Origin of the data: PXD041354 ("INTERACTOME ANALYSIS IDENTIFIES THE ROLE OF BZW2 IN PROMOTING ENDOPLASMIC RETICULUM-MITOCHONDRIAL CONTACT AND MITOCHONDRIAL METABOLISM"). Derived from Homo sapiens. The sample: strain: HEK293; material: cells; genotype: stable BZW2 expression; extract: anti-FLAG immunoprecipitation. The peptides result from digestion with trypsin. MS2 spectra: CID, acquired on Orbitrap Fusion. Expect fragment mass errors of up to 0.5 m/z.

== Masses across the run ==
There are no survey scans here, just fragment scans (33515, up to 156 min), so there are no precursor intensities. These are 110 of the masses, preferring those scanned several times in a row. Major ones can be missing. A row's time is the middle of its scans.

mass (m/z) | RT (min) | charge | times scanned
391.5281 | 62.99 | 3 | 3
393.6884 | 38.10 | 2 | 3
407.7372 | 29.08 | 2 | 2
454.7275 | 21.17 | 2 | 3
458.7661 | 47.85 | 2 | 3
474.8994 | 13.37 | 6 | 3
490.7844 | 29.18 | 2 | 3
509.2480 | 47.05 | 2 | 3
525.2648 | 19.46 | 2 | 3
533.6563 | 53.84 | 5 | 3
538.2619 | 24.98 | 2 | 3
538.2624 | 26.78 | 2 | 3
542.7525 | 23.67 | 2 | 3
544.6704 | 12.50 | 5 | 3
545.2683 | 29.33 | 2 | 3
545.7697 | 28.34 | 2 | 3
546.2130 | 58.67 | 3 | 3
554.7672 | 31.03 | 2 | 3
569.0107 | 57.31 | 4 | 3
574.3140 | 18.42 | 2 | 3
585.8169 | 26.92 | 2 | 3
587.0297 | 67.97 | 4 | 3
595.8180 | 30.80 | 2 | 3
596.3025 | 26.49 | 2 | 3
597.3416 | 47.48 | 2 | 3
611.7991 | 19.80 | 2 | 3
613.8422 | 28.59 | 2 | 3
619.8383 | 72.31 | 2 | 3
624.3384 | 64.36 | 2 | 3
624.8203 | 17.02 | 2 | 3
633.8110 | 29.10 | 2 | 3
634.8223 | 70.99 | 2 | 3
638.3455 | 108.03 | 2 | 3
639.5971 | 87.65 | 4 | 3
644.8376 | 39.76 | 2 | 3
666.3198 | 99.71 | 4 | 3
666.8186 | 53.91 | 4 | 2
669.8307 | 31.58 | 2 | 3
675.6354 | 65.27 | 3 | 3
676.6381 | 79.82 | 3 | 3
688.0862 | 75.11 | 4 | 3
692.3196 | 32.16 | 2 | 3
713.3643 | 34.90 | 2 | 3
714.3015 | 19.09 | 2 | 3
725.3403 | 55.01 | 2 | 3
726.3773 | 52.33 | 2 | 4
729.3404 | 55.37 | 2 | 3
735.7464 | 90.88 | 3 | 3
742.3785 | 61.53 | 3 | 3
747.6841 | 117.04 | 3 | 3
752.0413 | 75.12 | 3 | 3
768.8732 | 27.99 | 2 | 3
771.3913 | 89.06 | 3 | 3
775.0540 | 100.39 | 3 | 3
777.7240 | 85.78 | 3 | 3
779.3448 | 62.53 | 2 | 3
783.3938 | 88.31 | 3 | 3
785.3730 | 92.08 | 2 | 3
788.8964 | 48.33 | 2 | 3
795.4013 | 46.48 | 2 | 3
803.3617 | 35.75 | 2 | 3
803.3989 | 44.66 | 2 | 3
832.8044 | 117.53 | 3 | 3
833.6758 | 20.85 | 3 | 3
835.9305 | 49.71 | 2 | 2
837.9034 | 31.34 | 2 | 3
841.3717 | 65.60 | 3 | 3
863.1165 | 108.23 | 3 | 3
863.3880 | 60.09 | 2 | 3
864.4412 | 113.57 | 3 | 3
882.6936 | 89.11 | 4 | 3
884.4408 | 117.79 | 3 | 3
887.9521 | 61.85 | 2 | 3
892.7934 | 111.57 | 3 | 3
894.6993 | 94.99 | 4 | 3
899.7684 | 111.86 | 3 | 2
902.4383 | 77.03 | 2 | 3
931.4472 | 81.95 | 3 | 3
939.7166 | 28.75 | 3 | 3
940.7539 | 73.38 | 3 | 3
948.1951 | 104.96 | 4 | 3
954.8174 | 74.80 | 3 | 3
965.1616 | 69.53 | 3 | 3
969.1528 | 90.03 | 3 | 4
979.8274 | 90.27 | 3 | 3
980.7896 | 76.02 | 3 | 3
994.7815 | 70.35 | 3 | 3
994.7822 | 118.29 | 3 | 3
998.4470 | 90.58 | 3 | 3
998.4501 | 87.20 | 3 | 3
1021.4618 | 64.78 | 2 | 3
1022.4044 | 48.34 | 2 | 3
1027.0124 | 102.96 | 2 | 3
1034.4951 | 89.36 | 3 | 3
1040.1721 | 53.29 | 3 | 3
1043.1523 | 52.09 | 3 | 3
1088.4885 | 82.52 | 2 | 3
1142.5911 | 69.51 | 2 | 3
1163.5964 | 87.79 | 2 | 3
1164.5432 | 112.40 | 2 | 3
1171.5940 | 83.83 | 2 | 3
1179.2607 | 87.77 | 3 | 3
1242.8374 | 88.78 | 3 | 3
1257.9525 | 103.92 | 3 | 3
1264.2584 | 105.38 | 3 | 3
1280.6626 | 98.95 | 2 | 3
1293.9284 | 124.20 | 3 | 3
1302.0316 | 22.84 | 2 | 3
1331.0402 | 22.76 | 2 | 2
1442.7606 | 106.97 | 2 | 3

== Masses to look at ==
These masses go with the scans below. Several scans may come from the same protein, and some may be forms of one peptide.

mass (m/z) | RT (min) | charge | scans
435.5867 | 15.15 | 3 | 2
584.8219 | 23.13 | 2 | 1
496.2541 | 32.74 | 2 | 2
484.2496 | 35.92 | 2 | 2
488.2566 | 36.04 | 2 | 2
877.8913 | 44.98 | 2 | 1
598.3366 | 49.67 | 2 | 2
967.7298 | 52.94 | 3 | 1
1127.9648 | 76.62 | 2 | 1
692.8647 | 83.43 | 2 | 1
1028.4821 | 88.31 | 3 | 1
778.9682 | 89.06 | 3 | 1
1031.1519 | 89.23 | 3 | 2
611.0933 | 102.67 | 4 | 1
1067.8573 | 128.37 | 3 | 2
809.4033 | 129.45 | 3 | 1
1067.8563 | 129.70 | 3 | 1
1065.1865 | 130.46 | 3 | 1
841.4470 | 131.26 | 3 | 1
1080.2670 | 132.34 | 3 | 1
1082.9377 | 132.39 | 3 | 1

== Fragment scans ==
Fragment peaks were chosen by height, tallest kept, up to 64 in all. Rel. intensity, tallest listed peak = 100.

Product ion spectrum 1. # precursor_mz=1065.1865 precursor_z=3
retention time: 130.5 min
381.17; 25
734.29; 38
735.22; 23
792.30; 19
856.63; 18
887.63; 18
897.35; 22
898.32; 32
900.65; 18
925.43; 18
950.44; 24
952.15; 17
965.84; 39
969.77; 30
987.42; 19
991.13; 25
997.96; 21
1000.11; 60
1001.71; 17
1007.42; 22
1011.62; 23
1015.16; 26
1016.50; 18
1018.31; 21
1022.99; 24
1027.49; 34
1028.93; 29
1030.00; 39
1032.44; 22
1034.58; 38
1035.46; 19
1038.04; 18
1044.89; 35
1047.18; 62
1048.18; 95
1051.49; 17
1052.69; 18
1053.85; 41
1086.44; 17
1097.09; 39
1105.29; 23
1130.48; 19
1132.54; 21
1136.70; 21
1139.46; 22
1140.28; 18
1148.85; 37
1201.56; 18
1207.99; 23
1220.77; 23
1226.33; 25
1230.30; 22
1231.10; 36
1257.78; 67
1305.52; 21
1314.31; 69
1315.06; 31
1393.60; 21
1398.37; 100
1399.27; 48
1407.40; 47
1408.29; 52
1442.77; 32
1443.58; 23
Peak assignments: y3 381.17; b7 or b14++ 792.30; b15-H2O++ 856.63; y16++ 900.65; y9 1051.49; y10-H2O 1132.54; b20++ 1136.70; b22++ 1257.78; b23++ 1314.31; y12 1393.60; b25-H2O++ 1398.37; b25++ 1407.40; b26++ 1442.77
Leading candidate: HVVLDEVDQMLDMGFADQVEEILSVAYK
Conf.: 0.90
Protein: Nucleolar RNA helicase 2 (DDX21, Q9NR30)

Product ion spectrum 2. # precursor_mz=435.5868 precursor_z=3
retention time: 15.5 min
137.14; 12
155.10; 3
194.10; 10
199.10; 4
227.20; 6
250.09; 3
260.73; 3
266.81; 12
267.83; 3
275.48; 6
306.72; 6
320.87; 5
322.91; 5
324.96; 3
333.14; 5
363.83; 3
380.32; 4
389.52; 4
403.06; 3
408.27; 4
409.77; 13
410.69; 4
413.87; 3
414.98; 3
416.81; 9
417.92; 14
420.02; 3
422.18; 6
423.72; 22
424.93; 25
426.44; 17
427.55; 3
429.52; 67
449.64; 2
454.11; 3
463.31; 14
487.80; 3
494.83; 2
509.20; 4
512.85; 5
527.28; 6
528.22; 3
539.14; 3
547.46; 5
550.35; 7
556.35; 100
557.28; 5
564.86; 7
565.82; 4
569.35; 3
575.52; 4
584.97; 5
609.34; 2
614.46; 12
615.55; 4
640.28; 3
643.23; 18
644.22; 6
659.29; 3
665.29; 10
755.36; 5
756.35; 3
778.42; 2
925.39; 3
Peak assignments: y1-H2O or y2-H2O++ 137.14; y1 155.10; b2 194.10; y5++ 333.14; b4 380.32; y10+++ 416.81; y3 422.18; precursor-H2O+++ 429.52; y7++ 463.31; y8++ 512.85; b5 527.28; y4 550.35; y9++ 556.35; b6 640.28; y5 665.29; b7 755.36; b7 isotope 756.35; y6 778.42; y7 925.39
Leading candidate: GK[Label:13C(6)15N(2)]SVFLDQMK[Label:13C(6)15N(2)]K[Label:13C(6)15N(2)]
Conf.: 0.99
Protein: eIF5-mimic protein 1 (BZW2, Q9Y6E2)

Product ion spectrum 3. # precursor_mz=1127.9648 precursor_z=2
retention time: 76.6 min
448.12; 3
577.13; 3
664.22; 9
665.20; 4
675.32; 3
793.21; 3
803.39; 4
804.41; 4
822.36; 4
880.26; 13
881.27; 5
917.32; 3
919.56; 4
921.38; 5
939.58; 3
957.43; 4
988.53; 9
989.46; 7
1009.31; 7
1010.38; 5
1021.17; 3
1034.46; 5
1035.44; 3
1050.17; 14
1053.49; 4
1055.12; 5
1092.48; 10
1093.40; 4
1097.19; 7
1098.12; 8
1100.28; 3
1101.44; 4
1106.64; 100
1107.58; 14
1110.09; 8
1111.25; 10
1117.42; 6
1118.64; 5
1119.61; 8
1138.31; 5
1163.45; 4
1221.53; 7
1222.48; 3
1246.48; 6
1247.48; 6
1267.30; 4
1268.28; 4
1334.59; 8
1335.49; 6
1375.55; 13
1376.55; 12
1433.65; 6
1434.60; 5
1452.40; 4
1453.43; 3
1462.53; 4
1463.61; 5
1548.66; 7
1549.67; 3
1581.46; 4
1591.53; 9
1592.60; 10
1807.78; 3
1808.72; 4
Peak assignments: y4 448.12; y5 577.13; y6 664.22; y6 isotope 665.20; b5 675.32; y7 793.21; b6 803.39; y8 880.26; y8 isotope 881.27; b7 917.32; b8 988.53; b8 isotope 989.46; y9 1009.31; y9 isotope 1010.38; b9 1117.42; precursor-NH3++ 1119.61; y10 1138.31; b10 1246.48; b10 isotope 1247.48; y11 1267.30; y11 isotope 1268.28; b11 1375.55; b11 isotope 1376.55; y13 1452.40; y13 isotope 1453.43; b12 1462.53; b13 1591.53; b13 isotope 1592.60; b15 1807.78; b15 isotope 1808.72
Leading candidate: FVEWLQNAEEESESEGEEN
Conf.: 0.99
Protein: eIF5-mimic protein 1 (BZW2, Q9Y6E2)

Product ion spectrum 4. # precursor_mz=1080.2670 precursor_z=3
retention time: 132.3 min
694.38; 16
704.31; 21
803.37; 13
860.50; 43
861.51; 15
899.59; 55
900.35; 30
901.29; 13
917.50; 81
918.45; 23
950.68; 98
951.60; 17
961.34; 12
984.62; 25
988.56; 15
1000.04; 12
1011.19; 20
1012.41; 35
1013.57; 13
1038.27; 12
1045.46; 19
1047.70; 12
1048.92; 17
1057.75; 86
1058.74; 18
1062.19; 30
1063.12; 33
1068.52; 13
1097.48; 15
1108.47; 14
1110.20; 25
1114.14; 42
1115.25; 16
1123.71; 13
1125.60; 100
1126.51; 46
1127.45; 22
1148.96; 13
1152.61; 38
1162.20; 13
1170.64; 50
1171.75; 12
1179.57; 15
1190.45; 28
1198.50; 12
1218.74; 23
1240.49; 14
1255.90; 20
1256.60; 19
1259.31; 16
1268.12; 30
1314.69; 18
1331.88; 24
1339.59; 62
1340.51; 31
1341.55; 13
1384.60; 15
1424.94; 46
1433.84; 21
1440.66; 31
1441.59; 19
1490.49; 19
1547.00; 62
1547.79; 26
Peak assignments: y6 704.31; y7 803.37; y8 860.50; y8 isotope 861.51; y9 917.50; y9 isotope 918.45; y19++ 950.68; y10 988.56; y20++ 1000.04; b19++ 1011.19; b9 1012.41; b9 isotope 1013.57; y21++ 1057.75; b10-NH3 1108.47; y22++ 1114.14; b10 1125.60; b10 isotope 1126.51; b22-H2O++ 1152.61; y23++ 1170.64; b23++ 1190.45; y12 or b24++ 1218.74; b11 1240.49; b25-H2O++ 1259.31; b25++ 1268.12; y13-NH3 1314.69; y13 1331.88; b12 1339.59; b12 isotope 1340.51; b28-H2O++ 1424.94; b28++ 1433.84; b13 1440.66; b13 isotope 1441.59; b29++ 1490.49; b30++ 1547.00
Leading candidate: SENVQDLLLLDVTPLSLGIETAGGVMTVLIK
Conf.: 0.90
Protein: Heat shock cognate 71 kDa protein (HSPA8, P11142)

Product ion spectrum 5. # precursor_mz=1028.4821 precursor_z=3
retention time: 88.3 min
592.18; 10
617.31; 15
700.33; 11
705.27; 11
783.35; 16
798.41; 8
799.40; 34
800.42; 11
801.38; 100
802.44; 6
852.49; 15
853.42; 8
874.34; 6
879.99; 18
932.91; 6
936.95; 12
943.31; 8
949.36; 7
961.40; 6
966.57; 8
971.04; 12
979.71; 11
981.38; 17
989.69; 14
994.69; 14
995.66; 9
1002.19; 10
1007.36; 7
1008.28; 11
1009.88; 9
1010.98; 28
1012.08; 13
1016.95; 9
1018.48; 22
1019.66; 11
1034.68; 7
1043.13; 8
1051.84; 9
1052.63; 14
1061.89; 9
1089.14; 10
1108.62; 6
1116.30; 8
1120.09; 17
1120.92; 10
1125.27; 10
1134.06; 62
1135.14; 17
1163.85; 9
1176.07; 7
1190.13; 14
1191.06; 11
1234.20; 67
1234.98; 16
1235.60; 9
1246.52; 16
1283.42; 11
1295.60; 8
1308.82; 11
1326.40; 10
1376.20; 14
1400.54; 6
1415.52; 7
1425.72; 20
Peak assignments: y5 592.18; b5 617.31; y6 705.27; y14++ 798.41; b7-H2O 799.40; b7-H2O isotope 800.42; y7 852.49; y7 isotope 853.42; b8 874.34; y15++ 879.99; y16++ 936.95; b9 961.40; y8 981.38; b18-H2O++ 1007.36; b18++ 1016.95; y17++ 1018.48; y9-H2O 1034.68; b19-H2O++ 1043.13; b19++ 1051.84; y9 1052.63; y18++ 1061.89; y20++ 1134.06; b21++ 1190.13; y22++ 1234.20; b22++ 1246.52; y11 1295.60; b24++ 1376.20; b25++ 1425.72
Leading candidate: FEQLVSIGSSYNYGNEDQAEFLC[Carbamidomethyl]VVSK
Conf.: 0.99
Protein: BTB/POZ domain-containing protein KCTD5 (KCTD5, Q9NXV2)

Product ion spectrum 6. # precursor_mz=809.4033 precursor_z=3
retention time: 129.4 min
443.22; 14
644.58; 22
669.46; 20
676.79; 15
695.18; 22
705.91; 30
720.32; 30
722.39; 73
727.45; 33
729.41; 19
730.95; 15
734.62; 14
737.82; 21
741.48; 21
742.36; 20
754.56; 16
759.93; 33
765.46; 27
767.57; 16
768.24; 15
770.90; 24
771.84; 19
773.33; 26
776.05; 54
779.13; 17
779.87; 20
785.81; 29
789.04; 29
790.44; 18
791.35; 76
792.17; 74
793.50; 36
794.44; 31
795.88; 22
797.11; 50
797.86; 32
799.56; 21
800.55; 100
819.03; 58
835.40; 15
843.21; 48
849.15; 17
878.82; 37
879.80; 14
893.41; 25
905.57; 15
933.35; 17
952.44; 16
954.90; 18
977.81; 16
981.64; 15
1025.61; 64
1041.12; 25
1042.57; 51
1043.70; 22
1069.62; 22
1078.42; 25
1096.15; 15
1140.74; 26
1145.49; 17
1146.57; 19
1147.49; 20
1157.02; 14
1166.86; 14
Peak assignments: b13-H2O++ or a7 729.41; y13++ 779.13; y14++ 835.40; y18++ 1042.57; y19++ 1078.42; b20++ 1140.74
Leading candidate: [Carbamyl]-DLAEEGVLEEAEFYNITSLIK
Conf.: 0.35
Protein: BTB/POZ domain-containing protein KCTD5 (KCTD5, Q9NXV2), if the peptide is right

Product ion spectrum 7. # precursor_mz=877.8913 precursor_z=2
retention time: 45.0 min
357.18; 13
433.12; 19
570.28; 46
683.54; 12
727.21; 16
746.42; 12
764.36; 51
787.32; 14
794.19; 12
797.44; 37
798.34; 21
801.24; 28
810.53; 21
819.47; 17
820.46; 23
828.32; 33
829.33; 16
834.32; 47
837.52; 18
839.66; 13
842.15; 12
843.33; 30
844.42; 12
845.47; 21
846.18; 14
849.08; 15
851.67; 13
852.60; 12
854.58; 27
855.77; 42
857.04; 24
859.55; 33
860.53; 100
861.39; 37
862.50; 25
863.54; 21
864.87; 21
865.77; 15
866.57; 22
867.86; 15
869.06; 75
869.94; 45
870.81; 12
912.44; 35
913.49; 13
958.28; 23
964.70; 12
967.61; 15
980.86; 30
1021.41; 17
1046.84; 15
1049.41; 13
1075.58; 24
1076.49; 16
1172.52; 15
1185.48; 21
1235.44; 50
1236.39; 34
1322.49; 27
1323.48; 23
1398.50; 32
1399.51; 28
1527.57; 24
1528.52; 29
Peak assignments: b3 357.18; y3 433.12; y4 570.28; y11++ 764.36; y6 797.44; y6 isotope 798.34; y12++ 828.32; b6 843.33; b6 isotope 844.42; precursor-H2O++ 869.06; y7 912.44; y7 isotope 913.49; b7 958.28; y8 1075.58; y8 isotope 1076.49; b9 1185.48; y9 1235.44; y9 isotope 1236.39; b10 1322.49; b10 isotope 1323.48; y10 1398.50; y10 isotope 1399.51; y11 1527.57
Leading candidate: VQEYC[Carbamidomethyl]YDNIHFMK[Label:13C(6)15N(2)]
Conf.: 0.99
Protein: eIF5-mimic protein 1 (BZW2, Q9Y6E2)

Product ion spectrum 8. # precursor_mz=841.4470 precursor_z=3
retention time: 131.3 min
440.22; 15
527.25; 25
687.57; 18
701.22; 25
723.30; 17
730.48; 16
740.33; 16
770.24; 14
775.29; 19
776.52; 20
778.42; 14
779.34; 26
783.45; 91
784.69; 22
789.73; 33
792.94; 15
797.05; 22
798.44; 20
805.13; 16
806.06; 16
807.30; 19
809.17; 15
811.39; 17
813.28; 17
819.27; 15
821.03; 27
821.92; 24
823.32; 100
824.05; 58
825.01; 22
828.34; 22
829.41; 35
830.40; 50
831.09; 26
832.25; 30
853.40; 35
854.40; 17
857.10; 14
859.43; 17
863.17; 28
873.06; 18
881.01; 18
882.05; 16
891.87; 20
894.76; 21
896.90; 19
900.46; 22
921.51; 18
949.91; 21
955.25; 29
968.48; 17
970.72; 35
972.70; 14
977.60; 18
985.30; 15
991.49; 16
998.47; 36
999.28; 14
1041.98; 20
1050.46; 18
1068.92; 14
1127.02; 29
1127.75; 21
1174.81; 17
Peak assignments: y4 440.22; y5 527.25; b7 723.30; y7 740.33; y15++ 776.52; y8 853.40; y8 isotope 854.40; y17++ 900.46; y18++ 949.91; b19++ 998.47; b20++ 1041.98; b22++ 1127.02
Leading candidate: GVPQIEVTFDIDANGILNVSAVDK[Label:13C(6)15N(2)]
Conf.: 0.85
Protein: Heat shock cognate 71 kDa protein (HSPA8, P11142)

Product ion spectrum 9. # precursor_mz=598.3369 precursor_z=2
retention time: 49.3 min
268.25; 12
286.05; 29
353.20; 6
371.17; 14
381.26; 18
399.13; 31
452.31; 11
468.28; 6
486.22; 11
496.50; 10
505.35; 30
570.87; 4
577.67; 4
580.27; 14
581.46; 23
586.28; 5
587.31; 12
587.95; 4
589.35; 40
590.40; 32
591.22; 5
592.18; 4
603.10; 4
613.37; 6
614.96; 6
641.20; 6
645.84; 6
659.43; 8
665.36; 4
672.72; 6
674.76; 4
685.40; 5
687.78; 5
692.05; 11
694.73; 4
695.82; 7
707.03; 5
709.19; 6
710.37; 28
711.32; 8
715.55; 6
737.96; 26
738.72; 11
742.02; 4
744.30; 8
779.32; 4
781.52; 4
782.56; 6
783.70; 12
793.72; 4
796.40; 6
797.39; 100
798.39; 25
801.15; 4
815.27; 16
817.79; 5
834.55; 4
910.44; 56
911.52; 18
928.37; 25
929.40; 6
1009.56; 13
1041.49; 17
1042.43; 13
Peak assignments: y2 268.25; b3 286.05; a4 371.17; y3 381.26; b4 399.13; y4 452.31; b5-H2O 468.28; b5 486.22; y9-H2O++ 496.50; y9++ 505.35; y5 581.46; precursor-H2O++ 589.35; y6 710.37; y6 isotope 711.32; b7 744.30; y7-H2O 779.32; y7 797.39; y7 isotope 798.39; b8 815.27; y8 910.44; y8 isotope 911.52; b9 928.37; b9 isotope 929.40; y9 1009.56; b10 1041.49; b10 isotope 1042.43
Leading candidate: ADVLSEEAILK[Label:13C(6)15N(2)]
Conf.: 0.99
Protein: eIF5-mimic protein 1 (BZW2, Q9Y6E2)

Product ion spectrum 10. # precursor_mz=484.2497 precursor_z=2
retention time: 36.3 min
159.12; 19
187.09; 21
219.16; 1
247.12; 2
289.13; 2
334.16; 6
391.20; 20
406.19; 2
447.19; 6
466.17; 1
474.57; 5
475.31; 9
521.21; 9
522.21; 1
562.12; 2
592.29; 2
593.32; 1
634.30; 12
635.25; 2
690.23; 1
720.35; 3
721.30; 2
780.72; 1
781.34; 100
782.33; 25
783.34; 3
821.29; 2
Peak assignments: a2 159.12; b2 187.09; b3 334.16; y6++ 391.20; y3 406.19; b4 447.19; precursor-H2O++ 475.31; y4 521.21; y4 isotope 522.21; y5 634.30; y5 isotope 635.25; y6 781.34; y6 isotope 782.33; b7 821.29
Leading candidate: SVFLDQMK
Conf.: 0.99
Protein: eIF5-mimic protein 1 (BZW2, Q9Y6E2)

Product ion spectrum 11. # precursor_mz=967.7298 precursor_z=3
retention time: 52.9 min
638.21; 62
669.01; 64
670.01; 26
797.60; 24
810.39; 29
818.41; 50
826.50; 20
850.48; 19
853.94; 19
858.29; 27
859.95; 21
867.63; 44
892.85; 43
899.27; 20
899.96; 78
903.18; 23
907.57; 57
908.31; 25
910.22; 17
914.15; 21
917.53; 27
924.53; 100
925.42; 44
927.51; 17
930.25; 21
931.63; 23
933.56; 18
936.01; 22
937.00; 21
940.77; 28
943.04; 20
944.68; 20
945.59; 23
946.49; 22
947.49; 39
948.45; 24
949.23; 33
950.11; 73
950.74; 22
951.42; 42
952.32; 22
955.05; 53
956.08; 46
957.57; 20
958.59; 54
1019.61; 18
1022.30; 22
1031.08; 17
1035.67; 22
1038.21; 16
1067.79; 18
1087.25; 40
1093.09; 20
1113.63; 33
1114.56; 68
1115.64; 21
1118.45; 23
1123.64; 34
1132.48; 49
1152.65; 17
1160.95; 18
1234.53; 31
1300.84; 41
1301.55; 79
Peak assignments: y6 638.21; b8 810.39; b16++ 826.50; y15++ 850.48; y8 858.29; y16++ or b17++ 908.31; b10 924.53; b10 isotope 925.42; b19++ 1022.30; y10 1087.25; b21++ 1132.48; b22++ 1160.95; b23++ 1234.53
Leading candidate: [Dimethyl]-RGAYGGGYGGYDDYNGYNDGYGFGSDR
Conf.: 0.40
Protein: Heterogeneous nuclear ribonucleoprotein H (HNRNPH1, P31943), if the peptide is right

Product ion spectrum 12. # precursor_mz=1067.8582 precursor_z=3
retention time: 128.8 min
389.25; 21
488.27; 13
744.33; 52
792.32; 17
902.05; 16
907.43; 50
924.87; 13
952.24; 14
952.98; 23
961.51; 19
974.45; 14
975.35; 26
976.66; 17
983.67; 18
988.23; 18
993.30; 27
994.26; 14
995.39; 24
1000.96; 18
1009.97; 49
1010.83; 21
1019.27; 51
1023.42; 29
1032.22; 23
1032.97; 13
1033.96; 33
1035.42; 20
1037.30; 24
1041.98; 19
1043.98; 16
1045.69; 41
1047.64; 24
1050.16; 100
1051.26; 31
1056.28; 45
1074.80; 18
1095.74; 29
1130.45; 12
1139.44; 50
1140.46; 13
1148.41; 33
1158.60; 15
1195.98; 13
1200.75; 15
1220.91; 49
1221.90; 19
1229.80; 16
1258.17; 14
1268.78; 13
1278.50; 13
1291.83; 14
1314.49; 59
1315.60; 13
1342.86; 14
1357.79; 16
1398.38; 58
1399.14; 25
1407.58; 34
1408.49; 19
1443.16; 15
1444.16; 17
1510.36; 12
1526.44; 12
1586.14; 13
Peak assignments: y3 389.25; y4 488.27; b7 or b14++ 792.32; b8 907.43; b9 1035.42; y20++ 1148.41; y10 1158.60; y11-H2O 1268.78; b23++ 1314.49; b24++ 1357.79; b25-H2O++ 1398.38; b25++ 1407.58; b26++ 1443.16
Leading candidate: HVVLDEVDQMLDMGFADQVEEILSVAYK[Label:13C(6)15N(2)]
Conf.: 0.50
Protein: Nucleolar RNA helicase 2 (DDX21, Q9NR30), if the peptide is right

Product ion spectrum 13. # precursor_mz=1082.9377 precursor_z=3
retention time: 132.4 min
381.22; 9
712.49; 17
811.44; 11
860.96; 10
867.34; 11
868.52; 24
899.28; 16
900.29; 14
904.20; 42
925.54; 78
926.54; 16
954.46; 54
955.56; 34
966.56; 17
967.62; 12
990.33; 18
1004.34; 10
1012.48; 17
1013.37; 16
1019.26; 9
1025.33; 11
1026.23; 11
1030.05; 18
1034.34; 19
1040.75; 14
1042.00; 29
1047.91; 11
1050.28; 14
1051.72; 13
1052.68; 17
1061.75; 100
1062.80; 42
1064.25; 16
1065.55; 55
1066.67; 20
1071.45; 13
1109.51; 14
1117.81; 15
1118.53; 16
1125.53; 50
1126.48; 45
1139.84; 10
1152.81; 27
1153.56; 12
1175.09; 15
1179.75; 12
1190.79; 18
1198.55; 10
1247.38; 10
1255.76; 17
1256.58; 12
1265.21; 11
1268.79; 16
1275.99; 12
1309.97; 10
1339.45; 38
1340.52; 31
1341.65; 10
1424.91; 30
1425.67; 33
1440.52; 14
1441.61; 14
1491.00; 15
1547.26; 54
Relative to scan 4, this peptide measures about 8.01 Da heavier. The peaks in common include scan 4's b9, b10 and b30++. Shifted by that mass, divided by the ion's charge: that scan's y6 to 712.49, y7 to 811.44, y8 to 868.52, y9 to 925.54, y20++ to 1004.34.
Peak assignments: y3 381.22; y6 712.49; y7 811.44; y8 868.52; b8 899.28; y18++ 904.20; y9 925.54; y9 isotope 926.54; y19++ or b18++ 954.46; y20++ 1004.34; b9 1012.48; y21-H2O++ 1052.68; y21++ 1061.75; y22++ 1118.53; b10 1125.53; b10 isotope 1126.48; y23++ 1175.09; b28-H2O++ 1424.91; b30++ 1547.26
Leading candidate: SENVQDLLLLDVTPLSLGIETAGGVMTVLIK[Label:13C(6)15N(2)]
Conf.: 0.90
Protein: Heat shock cognate 71 kDa protein (HSPA8, P11142)

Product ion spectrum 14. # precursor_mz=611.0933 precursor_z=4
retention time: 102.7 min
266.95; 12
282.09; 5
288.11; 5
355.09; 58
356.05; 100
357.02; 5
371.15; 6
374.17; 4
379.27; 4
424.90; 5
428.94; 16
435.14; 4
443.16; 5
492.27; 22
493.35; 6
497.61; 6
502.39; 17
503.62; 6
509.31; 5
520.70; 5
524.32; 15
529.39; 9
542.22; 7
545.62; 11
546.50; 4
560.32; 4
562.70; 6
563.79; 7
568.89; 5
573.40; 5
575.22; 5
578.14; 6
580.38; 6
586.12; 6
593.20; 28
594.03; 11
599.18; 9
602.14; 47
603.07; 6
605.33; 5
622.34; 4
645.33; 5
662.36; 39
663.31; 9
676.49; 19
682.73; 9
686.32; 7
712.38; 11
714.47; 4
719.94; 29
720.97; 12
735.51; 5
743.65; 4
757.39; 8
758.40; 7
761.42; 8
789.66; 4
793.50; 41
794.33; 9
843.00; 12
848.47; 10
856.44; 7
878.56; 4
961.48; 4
Peak assignments: b8++ 428.94; b4-NH3 443.16; y4-NH3 492.27; y4-NH3 isotope 493.35; b9++ 502.39; y4 509.31; b5 573.40; y5 622.34; y12++ 676.49; b6 686.32; y13++ 719.94; y6 735.51; b7 757.39; y14++ 793.50; y15++ 843.00; b8 856.44; y16++ 878.56
Leading candidate: QYAPLLAVFSSQGQSELILLQK[Label:13C(6)15N(2)]
Conf.: 0.90
Protein: eIF5-mimic protein 1 (BZW2, Q9Y6E2)

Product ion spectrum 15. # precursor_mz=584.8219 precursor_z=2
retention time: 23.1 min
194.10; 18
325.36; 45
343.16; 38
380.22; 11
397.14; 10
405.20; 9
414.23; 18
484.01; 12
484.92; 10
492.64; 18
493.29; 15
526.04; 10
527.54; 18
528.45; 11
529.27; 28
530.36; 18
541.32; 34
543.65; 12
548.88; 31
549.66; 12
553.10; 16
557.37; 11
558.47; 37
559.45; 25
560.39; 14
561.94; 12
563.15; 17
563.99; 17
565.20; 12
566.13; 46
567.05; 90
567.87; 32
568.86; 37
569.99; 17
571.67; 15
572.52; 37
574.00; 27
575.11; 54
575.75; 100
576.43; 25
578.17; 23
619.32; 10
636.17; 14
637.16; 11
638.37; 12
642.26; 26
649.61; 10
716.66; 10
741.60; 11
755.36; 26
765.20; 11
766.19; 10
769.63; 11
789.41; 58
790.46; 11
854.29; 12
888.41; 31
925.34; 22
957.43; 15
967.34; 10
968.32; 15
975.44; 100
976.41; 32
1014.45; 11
Relative to scan 2, this peptide measures about 136.11 Da lighter. Recurring here: that scan's b2, b4 and b7. Moved by the same mass: that scan's y4 to 414.23 (y3 here), y5 to 529.27 (y4 here), y6 to 642.26 (y5 here), y7 to 789.41 (y6 here).
Peak assignments: b2 194.10; b4 380.22; y3-NH3 397.14; y3 414.23; y4 529.27; precursor-H2O++ 575.75; y5 642.26; b7 755.36; y6 789.41; y6 isotope 790.46; y7 888.41; y8-H2O 957.43; y8 975.44; y8 isotope 976.41; b9 1014.45
Leading candidate: GK[Label:13C(6)15N(2)]SVFLDQMK[Label:13C(6)15N(2)]
Conf.: 0.99
Protein: eIF5-mimic protein 1 (BZW2, Q9Y6E2)

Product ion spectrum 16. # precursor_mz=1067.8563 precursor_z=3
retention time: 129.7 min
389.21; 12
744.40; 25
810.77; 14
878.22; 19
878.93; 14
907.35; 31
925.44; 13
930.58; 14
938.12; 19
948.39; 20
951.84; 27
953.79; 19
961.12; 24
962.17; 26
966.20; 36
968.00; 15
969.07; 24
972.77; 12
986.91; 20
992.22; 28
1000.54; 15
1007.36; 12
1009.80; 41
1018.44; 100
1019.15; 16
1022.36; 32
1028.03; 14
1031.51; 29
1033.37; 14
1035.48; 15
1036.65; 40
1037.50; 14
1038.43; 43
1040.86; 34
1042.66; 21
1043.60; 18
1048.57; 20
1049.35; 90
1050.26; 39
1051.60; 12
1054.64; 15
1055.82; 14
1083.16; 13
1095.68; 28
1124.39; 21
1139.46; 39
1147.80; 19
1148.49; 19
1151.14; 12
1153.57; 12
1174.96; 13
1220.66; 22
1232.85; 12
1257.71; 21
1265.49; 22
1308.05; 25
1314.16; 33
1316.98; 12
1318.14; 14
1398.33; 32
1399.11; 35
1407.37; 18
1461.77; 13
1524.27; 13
Relative to scan 1, this peptide measures about 8.01 Da heavier. Shared peaks include scan 1's b22++, b23++ and b25++. Moved by the same mass: scan 1's y3 to 389.21.
Peak assignments: y3 389.21; y14++ 810.77; b8 907.35; y8 930.58; y17++ 962.17; y18++ 1018.44; b18++ 1022.36; b9 1035.48; b10-H2O or y20++ 1148.49; b22++ 1257.71; b23++ 1314.16; b25-H2O++ 1398.33; b25++ 1407.37
Leading candidate: HVVLDEVDQMLDMGFADQVEEILSVAYK[Label:13C(6)15N(2)]
Conf.: 0.80
Protein: Nucleolar RNA helicase 2 (DDX21, Q9NR30), if the peptide is right

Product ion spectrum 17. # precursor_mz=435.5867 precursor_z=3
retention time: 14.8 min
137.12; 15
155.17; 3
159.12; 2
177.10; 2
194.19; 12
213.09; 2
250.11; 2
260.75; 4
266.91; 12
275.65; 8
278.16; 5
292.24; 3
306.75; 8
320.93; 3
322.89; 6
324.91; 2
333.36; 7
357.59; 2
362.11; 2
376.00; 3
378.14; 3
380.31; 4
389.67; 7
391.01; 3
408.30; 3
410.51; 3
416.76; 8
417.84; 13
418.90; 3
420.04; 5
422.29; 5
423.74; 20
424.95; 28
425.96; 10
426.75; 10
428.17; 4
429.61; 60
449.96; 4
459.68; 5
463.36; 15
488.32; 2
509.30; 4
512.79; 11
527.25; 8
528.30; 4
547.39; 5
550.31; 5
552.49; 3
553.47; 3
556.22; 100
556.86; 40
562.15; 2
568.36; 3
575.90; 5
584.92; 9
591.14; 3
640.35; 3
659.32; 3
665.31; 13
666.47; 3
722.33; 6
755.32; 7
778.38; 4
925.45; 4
Same precursor as scan 2. The peaks in common include that scan's y5, y5++, y6, y7, y7++, y8++, y9++ and y10+++.
Peak assignments: y1-H2O 137.12; y1 155.17; b2-NH3 177.10; b2 194.19; y5++ 333.36; b4 380.31; y6++ 389.67; y10+++ 416.76; y3 422.29; precursor-H2O+++ 429.61; y7++ 463.36; y8++ 512.79; b5 527.25; y4 550.31; y9++ 556.22; b10++ 575.90; b6 640.35; y5 665.31; y5 isotope 666.47; b7 755.32; y6 778.38; y7 925.45
Leading candidate: GK[Label:13C(6)15N(2)]SVFLDQMK[Label:13C(6)15N(2)]K[Label:13C(6)15N(2)]
Conf.: 0.99
Protein: eIF5-mimic protein 1 (BZW2, Q9Y6E2)

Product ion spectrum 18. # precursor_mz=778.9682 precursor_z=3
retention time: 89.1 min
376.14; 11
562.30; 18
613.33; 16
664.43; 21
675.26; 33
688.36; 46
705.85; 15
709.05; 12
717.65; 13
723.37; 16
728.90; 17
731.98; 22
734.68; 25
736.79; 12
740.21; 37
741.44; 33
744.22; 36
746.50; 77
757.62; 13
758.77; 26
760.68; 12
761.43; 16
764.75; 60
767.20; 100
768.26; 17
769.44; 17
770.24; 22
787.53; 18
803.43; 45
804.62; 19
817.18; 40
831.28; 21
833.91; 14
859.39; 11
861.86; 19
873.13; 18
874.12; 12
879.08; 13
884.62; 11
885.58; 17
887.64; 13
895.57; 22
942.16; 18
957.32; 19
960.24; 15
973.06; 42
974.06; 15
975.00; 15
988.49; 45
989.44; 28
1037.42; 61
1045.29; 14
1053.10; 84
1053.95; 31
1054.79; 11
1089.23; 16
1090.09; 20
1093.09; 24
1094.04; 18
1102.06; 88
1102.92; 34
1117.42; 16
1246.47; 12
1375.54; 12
Against scan 3, the neutral mass is about 79.97 Da heavier. The peaks in common include that scan's b5, b6, b8, b9, b10 and b11. Moved by the same mass: that scan's y6 to 744.22, y7 to 873.13, y8 to 960.24, y9 to 1089.23.
Peak assignments: b3 376.14; b4 562.30; b5 675.26; b11++ 688.36; b12++ 731.98; y6 744.22; precursor-H3PO4+++ 746.50; b13-H2O++ 787.53; b6 803.43; b6 isotope 804.62; y7 873.13; y7 isotope 874.12; b15-H3PO4++ 895.57; y8 960.24; b16++ 973.06; b8 988.49; b8 isotope 989.44; b17++ 1037.42; b18-H3PO4++ 1053.10; y9 1089.23; b18-H2O++ 1093.09; b18++ 1102.06; b9 1117.42; b10 1246.47; b11 1375.54
Leading candidate: FVEWLQNAEEESES[Phospho]EGEEN
Conf.: 0.90
Protein: eIF5-mimic protein 1 (BZW2, Q9Y6E2)

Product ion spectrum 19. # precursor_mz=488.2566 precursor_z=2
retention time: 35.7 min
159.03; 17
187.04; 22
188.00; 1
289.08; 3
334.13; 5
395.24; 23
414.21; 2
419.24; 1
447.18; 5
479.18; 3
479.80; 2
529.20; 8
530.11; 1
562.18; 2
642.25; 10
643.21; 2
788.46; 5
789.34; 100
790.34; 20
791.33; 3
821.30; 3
Relative to scan 10, the neutral mass is about 8.01 Da heavier. Shared peaks include scan 10's b2, b3, b4 and b7. Moved by the same mass, divided by the ion's charge: that scan's y3 to 414.21, y4 to 529.20, y5 to 642.25, y6 to 789.34, y6++ to 395.24.
Peak assignments: a2 159.03; b2 187.04; b3 334.13; y6++ 395.24; y3 414.21; b4 447.18; precursor-H2O++ 479.18; y4 529.20; y4 isotope 530.11; b5 562.18; y5 642.25; y5 isotope 643.21; y6 789.34; y6 isotope 790.34; b7 821.30
Leading candidate: SVFLDQMK[Label:13C(6)15N(2)]
Conf.: 0.99
Protein: eIF5-mimic protein 1 (BZW2, Q9Y6E2)

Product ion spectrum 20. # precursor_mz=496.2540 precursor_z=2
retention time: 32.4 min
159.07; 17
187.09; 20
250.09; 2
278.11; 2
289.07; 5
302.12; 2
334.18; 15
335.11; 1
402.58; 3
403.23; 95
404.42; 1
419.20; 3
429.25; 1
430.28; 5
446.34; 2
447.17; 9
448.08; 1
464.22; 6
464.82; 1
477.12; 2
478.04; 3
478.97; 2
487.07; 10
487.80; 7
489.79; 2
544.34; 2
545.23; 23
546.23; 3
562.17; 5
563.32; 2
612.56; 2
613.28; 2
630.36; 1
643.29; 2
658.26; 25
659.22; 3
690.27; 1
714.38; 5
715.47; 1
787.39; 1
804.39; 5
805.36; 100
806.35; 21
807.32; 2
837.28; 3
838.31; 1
Against scan 19, this peptide measures about 15.99 Da heavier. Recurring here: scan 19's b2, b3, b4 and b5. Shifted by that mass: that scan's b7 to 837.28, y3 to 430.28, y4 to 545.23, y5 to 658.26, y6 to 805.36.
Peak assignments: a2 159.07; b2 187.09; y2 302.12; b3 334.18; y6++ 403.23; a4 419.20; y3 430.28; b4 447.17; b4 isotope 448.08; precursor-H2O++ 487.07; y4 545.23; y4 isotope 546.23; b5 562.17; b5 isotope 563.32; y5 658.26; y5 isotope 659.22; b6 690.27; y6 805.36; y6 isotope 806.35; b7 837.28; b7 isotope 838.31
Leading candidate: SVFLDQM[Oxidation]K[Label:13C(6)15N(2)]
Conf.: 0.99
Protein: eIF5-mimic protein 1 (BZW2, Q9Y6E2)

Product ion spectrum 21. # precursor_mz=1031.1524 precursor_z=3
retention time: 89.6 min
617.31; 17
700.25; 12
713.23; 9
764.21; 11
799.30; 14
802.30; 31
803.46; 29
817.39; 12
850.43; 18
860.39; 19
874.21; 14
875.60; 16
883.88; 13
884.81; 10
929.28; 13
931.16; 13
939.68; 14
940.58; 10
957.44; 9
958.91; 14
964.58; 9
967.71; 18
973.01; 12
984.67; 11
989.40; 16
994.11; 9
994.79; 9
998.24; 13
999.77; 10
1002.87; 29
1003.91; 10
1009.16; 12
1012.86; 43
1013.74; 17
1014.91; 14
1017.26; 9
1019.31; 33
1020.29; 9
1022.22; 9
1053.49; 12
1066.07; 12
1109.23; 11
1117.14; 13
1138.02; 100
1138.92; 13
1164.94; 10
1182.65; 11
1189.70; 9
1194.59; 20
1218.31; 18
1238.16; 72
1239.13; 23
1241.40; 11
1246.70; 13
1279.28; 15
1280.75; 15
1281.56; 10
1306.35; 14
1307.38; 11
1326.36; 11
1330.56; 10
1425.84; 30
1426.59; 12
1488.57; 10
Relative to scan 5, this peptide measures about 8.01 Da heavier. Shared peaks include scan 5's b5, b22++ and b25++. Moved by the same mass, divided by the ion's charge: that scan's y6 to 713.23, y7 to 860.39, y8 to 989.40, y14++ to 802.30, y15++ to 883.88.
Peak assignments: b5 617.31; y6 713.23; b7-H2O 799.30; y14++ 802.30; b7 817.39; y7 860.39; y15++ 883.88; y8 989.40; y18++ 1066.07; y20++ 1138.02; y22++ 1238.16; b22++ 1246.70; b25++ 1425.84; b13 1488.57
Leading candidate: FEQLVSIGSSYNYGNEDQAEFLC[Carbamidomethyl]VVSK[Label:13C(6)15N(2)]
Conf.: 0.90
Protein: BTB/POZ domain-containing protein KCTD5 (KCTD5, Q9NXV2)

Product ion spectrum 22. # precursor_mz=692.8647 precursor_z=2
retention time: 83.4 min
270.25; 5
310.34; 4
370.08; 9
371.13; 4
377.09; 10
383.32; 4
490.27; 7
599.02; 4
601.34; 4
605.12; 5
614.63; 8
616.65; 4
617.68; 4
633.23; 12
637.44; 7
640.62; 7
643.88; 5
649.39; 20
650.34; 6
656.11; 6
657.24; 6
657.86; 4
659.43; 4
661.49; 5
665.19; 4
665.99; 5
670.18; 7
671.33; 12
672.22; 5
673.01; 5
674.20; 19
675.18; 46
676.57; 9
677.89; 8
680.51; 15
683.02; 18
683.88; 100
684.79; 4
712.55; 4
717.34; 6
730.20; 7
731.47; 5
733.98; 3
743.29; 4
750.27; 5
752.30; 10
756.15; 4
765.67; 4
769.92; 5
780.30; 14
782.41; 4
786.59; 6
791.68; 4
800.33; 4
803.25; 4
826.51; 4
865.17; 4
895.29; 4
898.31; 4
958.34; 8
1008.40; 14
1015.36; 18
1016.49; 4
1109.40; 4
Peak assignments: b3 370.08; y3 377.09; y4 490.27; precursor-H2O++ 683.88; b7-H2O 730.20; y6 800.33; b8 895.29; y8 958.34; b9 1008.40; y9 1015.36; y9 isotope 1016.49; b10 1109.40
Leading candidate: [Carbamyl]-LNVGGTYFLTTR
Conf.: 0.85
Protein: BTB/POZ domain-containing protein KCTD5 (KCTD5, Q9NXV2)

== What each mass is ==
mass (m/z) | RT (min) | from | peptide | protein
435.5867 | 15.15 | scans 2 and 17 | GK[Label:13C(6)15N(2)]SVFLDQMK[Label:13C(6)15N(2)]K[Label:13C(6)15N(2)] | BZW2
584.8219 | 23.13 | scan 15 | GK[Label:13C(6)15N(2)]SVFLDQMK[Label:13C(6)15N(2)] | BZW2
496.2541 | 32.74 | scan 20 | SVFLDQM[Oxidation]K[Label:13C(6)15N(2)] | BZW2
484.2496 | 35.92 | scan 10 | SVFLDQMK | BZW2
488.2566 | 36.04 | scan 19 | SVFLDQMK[Label:13C(6)15N(2)] | BZW2
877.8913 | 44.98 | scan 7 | VQEYC[Carbamidomethyl]YDNIHFMK[Label:13C(6)15N(2)] | BZW2
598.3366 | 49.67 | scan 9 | ADVLSEEAILK[Label:13C(6)15N(2)] | BZW2
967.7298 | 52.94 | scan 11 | [Dimethyl]-RGAYGGGYGGYDDYNGYNDGYGFGSDR (only a guess) | HNRNPH1, if the peptide is right
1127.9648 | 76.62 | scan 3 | FVEWLQNAEEESESEGEEN | BZW2
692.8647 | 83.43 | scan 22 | [Carbamyl]-LNVGGTYFLTTR | KCTD5
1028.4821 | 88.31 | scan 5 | FEQLVSIGSSYNYGNEDQAEFLC[Carbamidomethyl]VVSK | KCTD5
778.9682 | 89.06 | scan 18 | FVEWLQNAEEESES[Phospho]EGEEN | BZW2
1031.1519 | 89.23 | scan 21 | FEQLVSIGSSYNYGNEDQAEFLC[Carbamidomethyl]VVSK[Label:13C(6)15N(2)] | KCTD5
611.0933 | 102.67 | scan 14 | QYAPLLAVFSSQGQSELILLQK[Label:13C(6)15N(2)] | BZW2
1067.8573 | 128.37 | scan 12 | HVVLDEVDQMLDMGFADQVEEILSVAYK[Label:13C(6)15N(2)] (only a guess) | DDX21, if the peptide is right
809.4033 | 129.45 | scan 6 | [Carbamyl]-DLAEEGVLEEAEFYNITSLIK (only a guess) | KCTD5, if the peptide is right
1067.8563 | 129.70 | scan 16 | HVVLDEVDQMLDMGFADQVEEILSVAYK[Label:13C(6)15N(2)] (uncertain) | DDX21, if the peptide is right
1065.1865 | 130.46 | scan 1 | HVVLDEVDQMLDMGFADQVEEILSVAYK | DDX21
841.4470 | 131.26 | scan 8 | GVPQIEVTFDIDANGILNVSAVDK[Label:13C(6)15N(2)] | HSPA8
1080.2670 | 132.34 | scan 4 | SENVQDLLLLDVTPLSLGIETAGGVMTVLIK | HSPA8
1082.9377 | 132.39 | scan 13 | SENVQDLLLLDVTPLSLGIETAGGVMTVLIK[Label:13C(6)15N(2)] | HSPA8

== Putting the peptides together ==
- Scans 2, 3, 7, 9, 10, 14, 15, 17, 18, 19 and 20: 7 peptides of eIF5-mimic protein 1 (BZW2, Q9Y6E2). These scans cover residues 324-358, 370-380 and 390-419 of its 419 residues.
- Scans 4, 8 and 13: 2 peptides of Heat shock cognate 71 kDa protein (HSPA8, P11142). These scans cover residues 385-415 and 470-493 of its 646 residues.
- Scans 5, 21 and 22: 2 peptides of BTB/POZ domain-containing protein KCTD5 (KCTD5, Q9NXV2). These scans cover residues 48-59 and 181-207 of its 234 residues. Scan 6 may belong here too.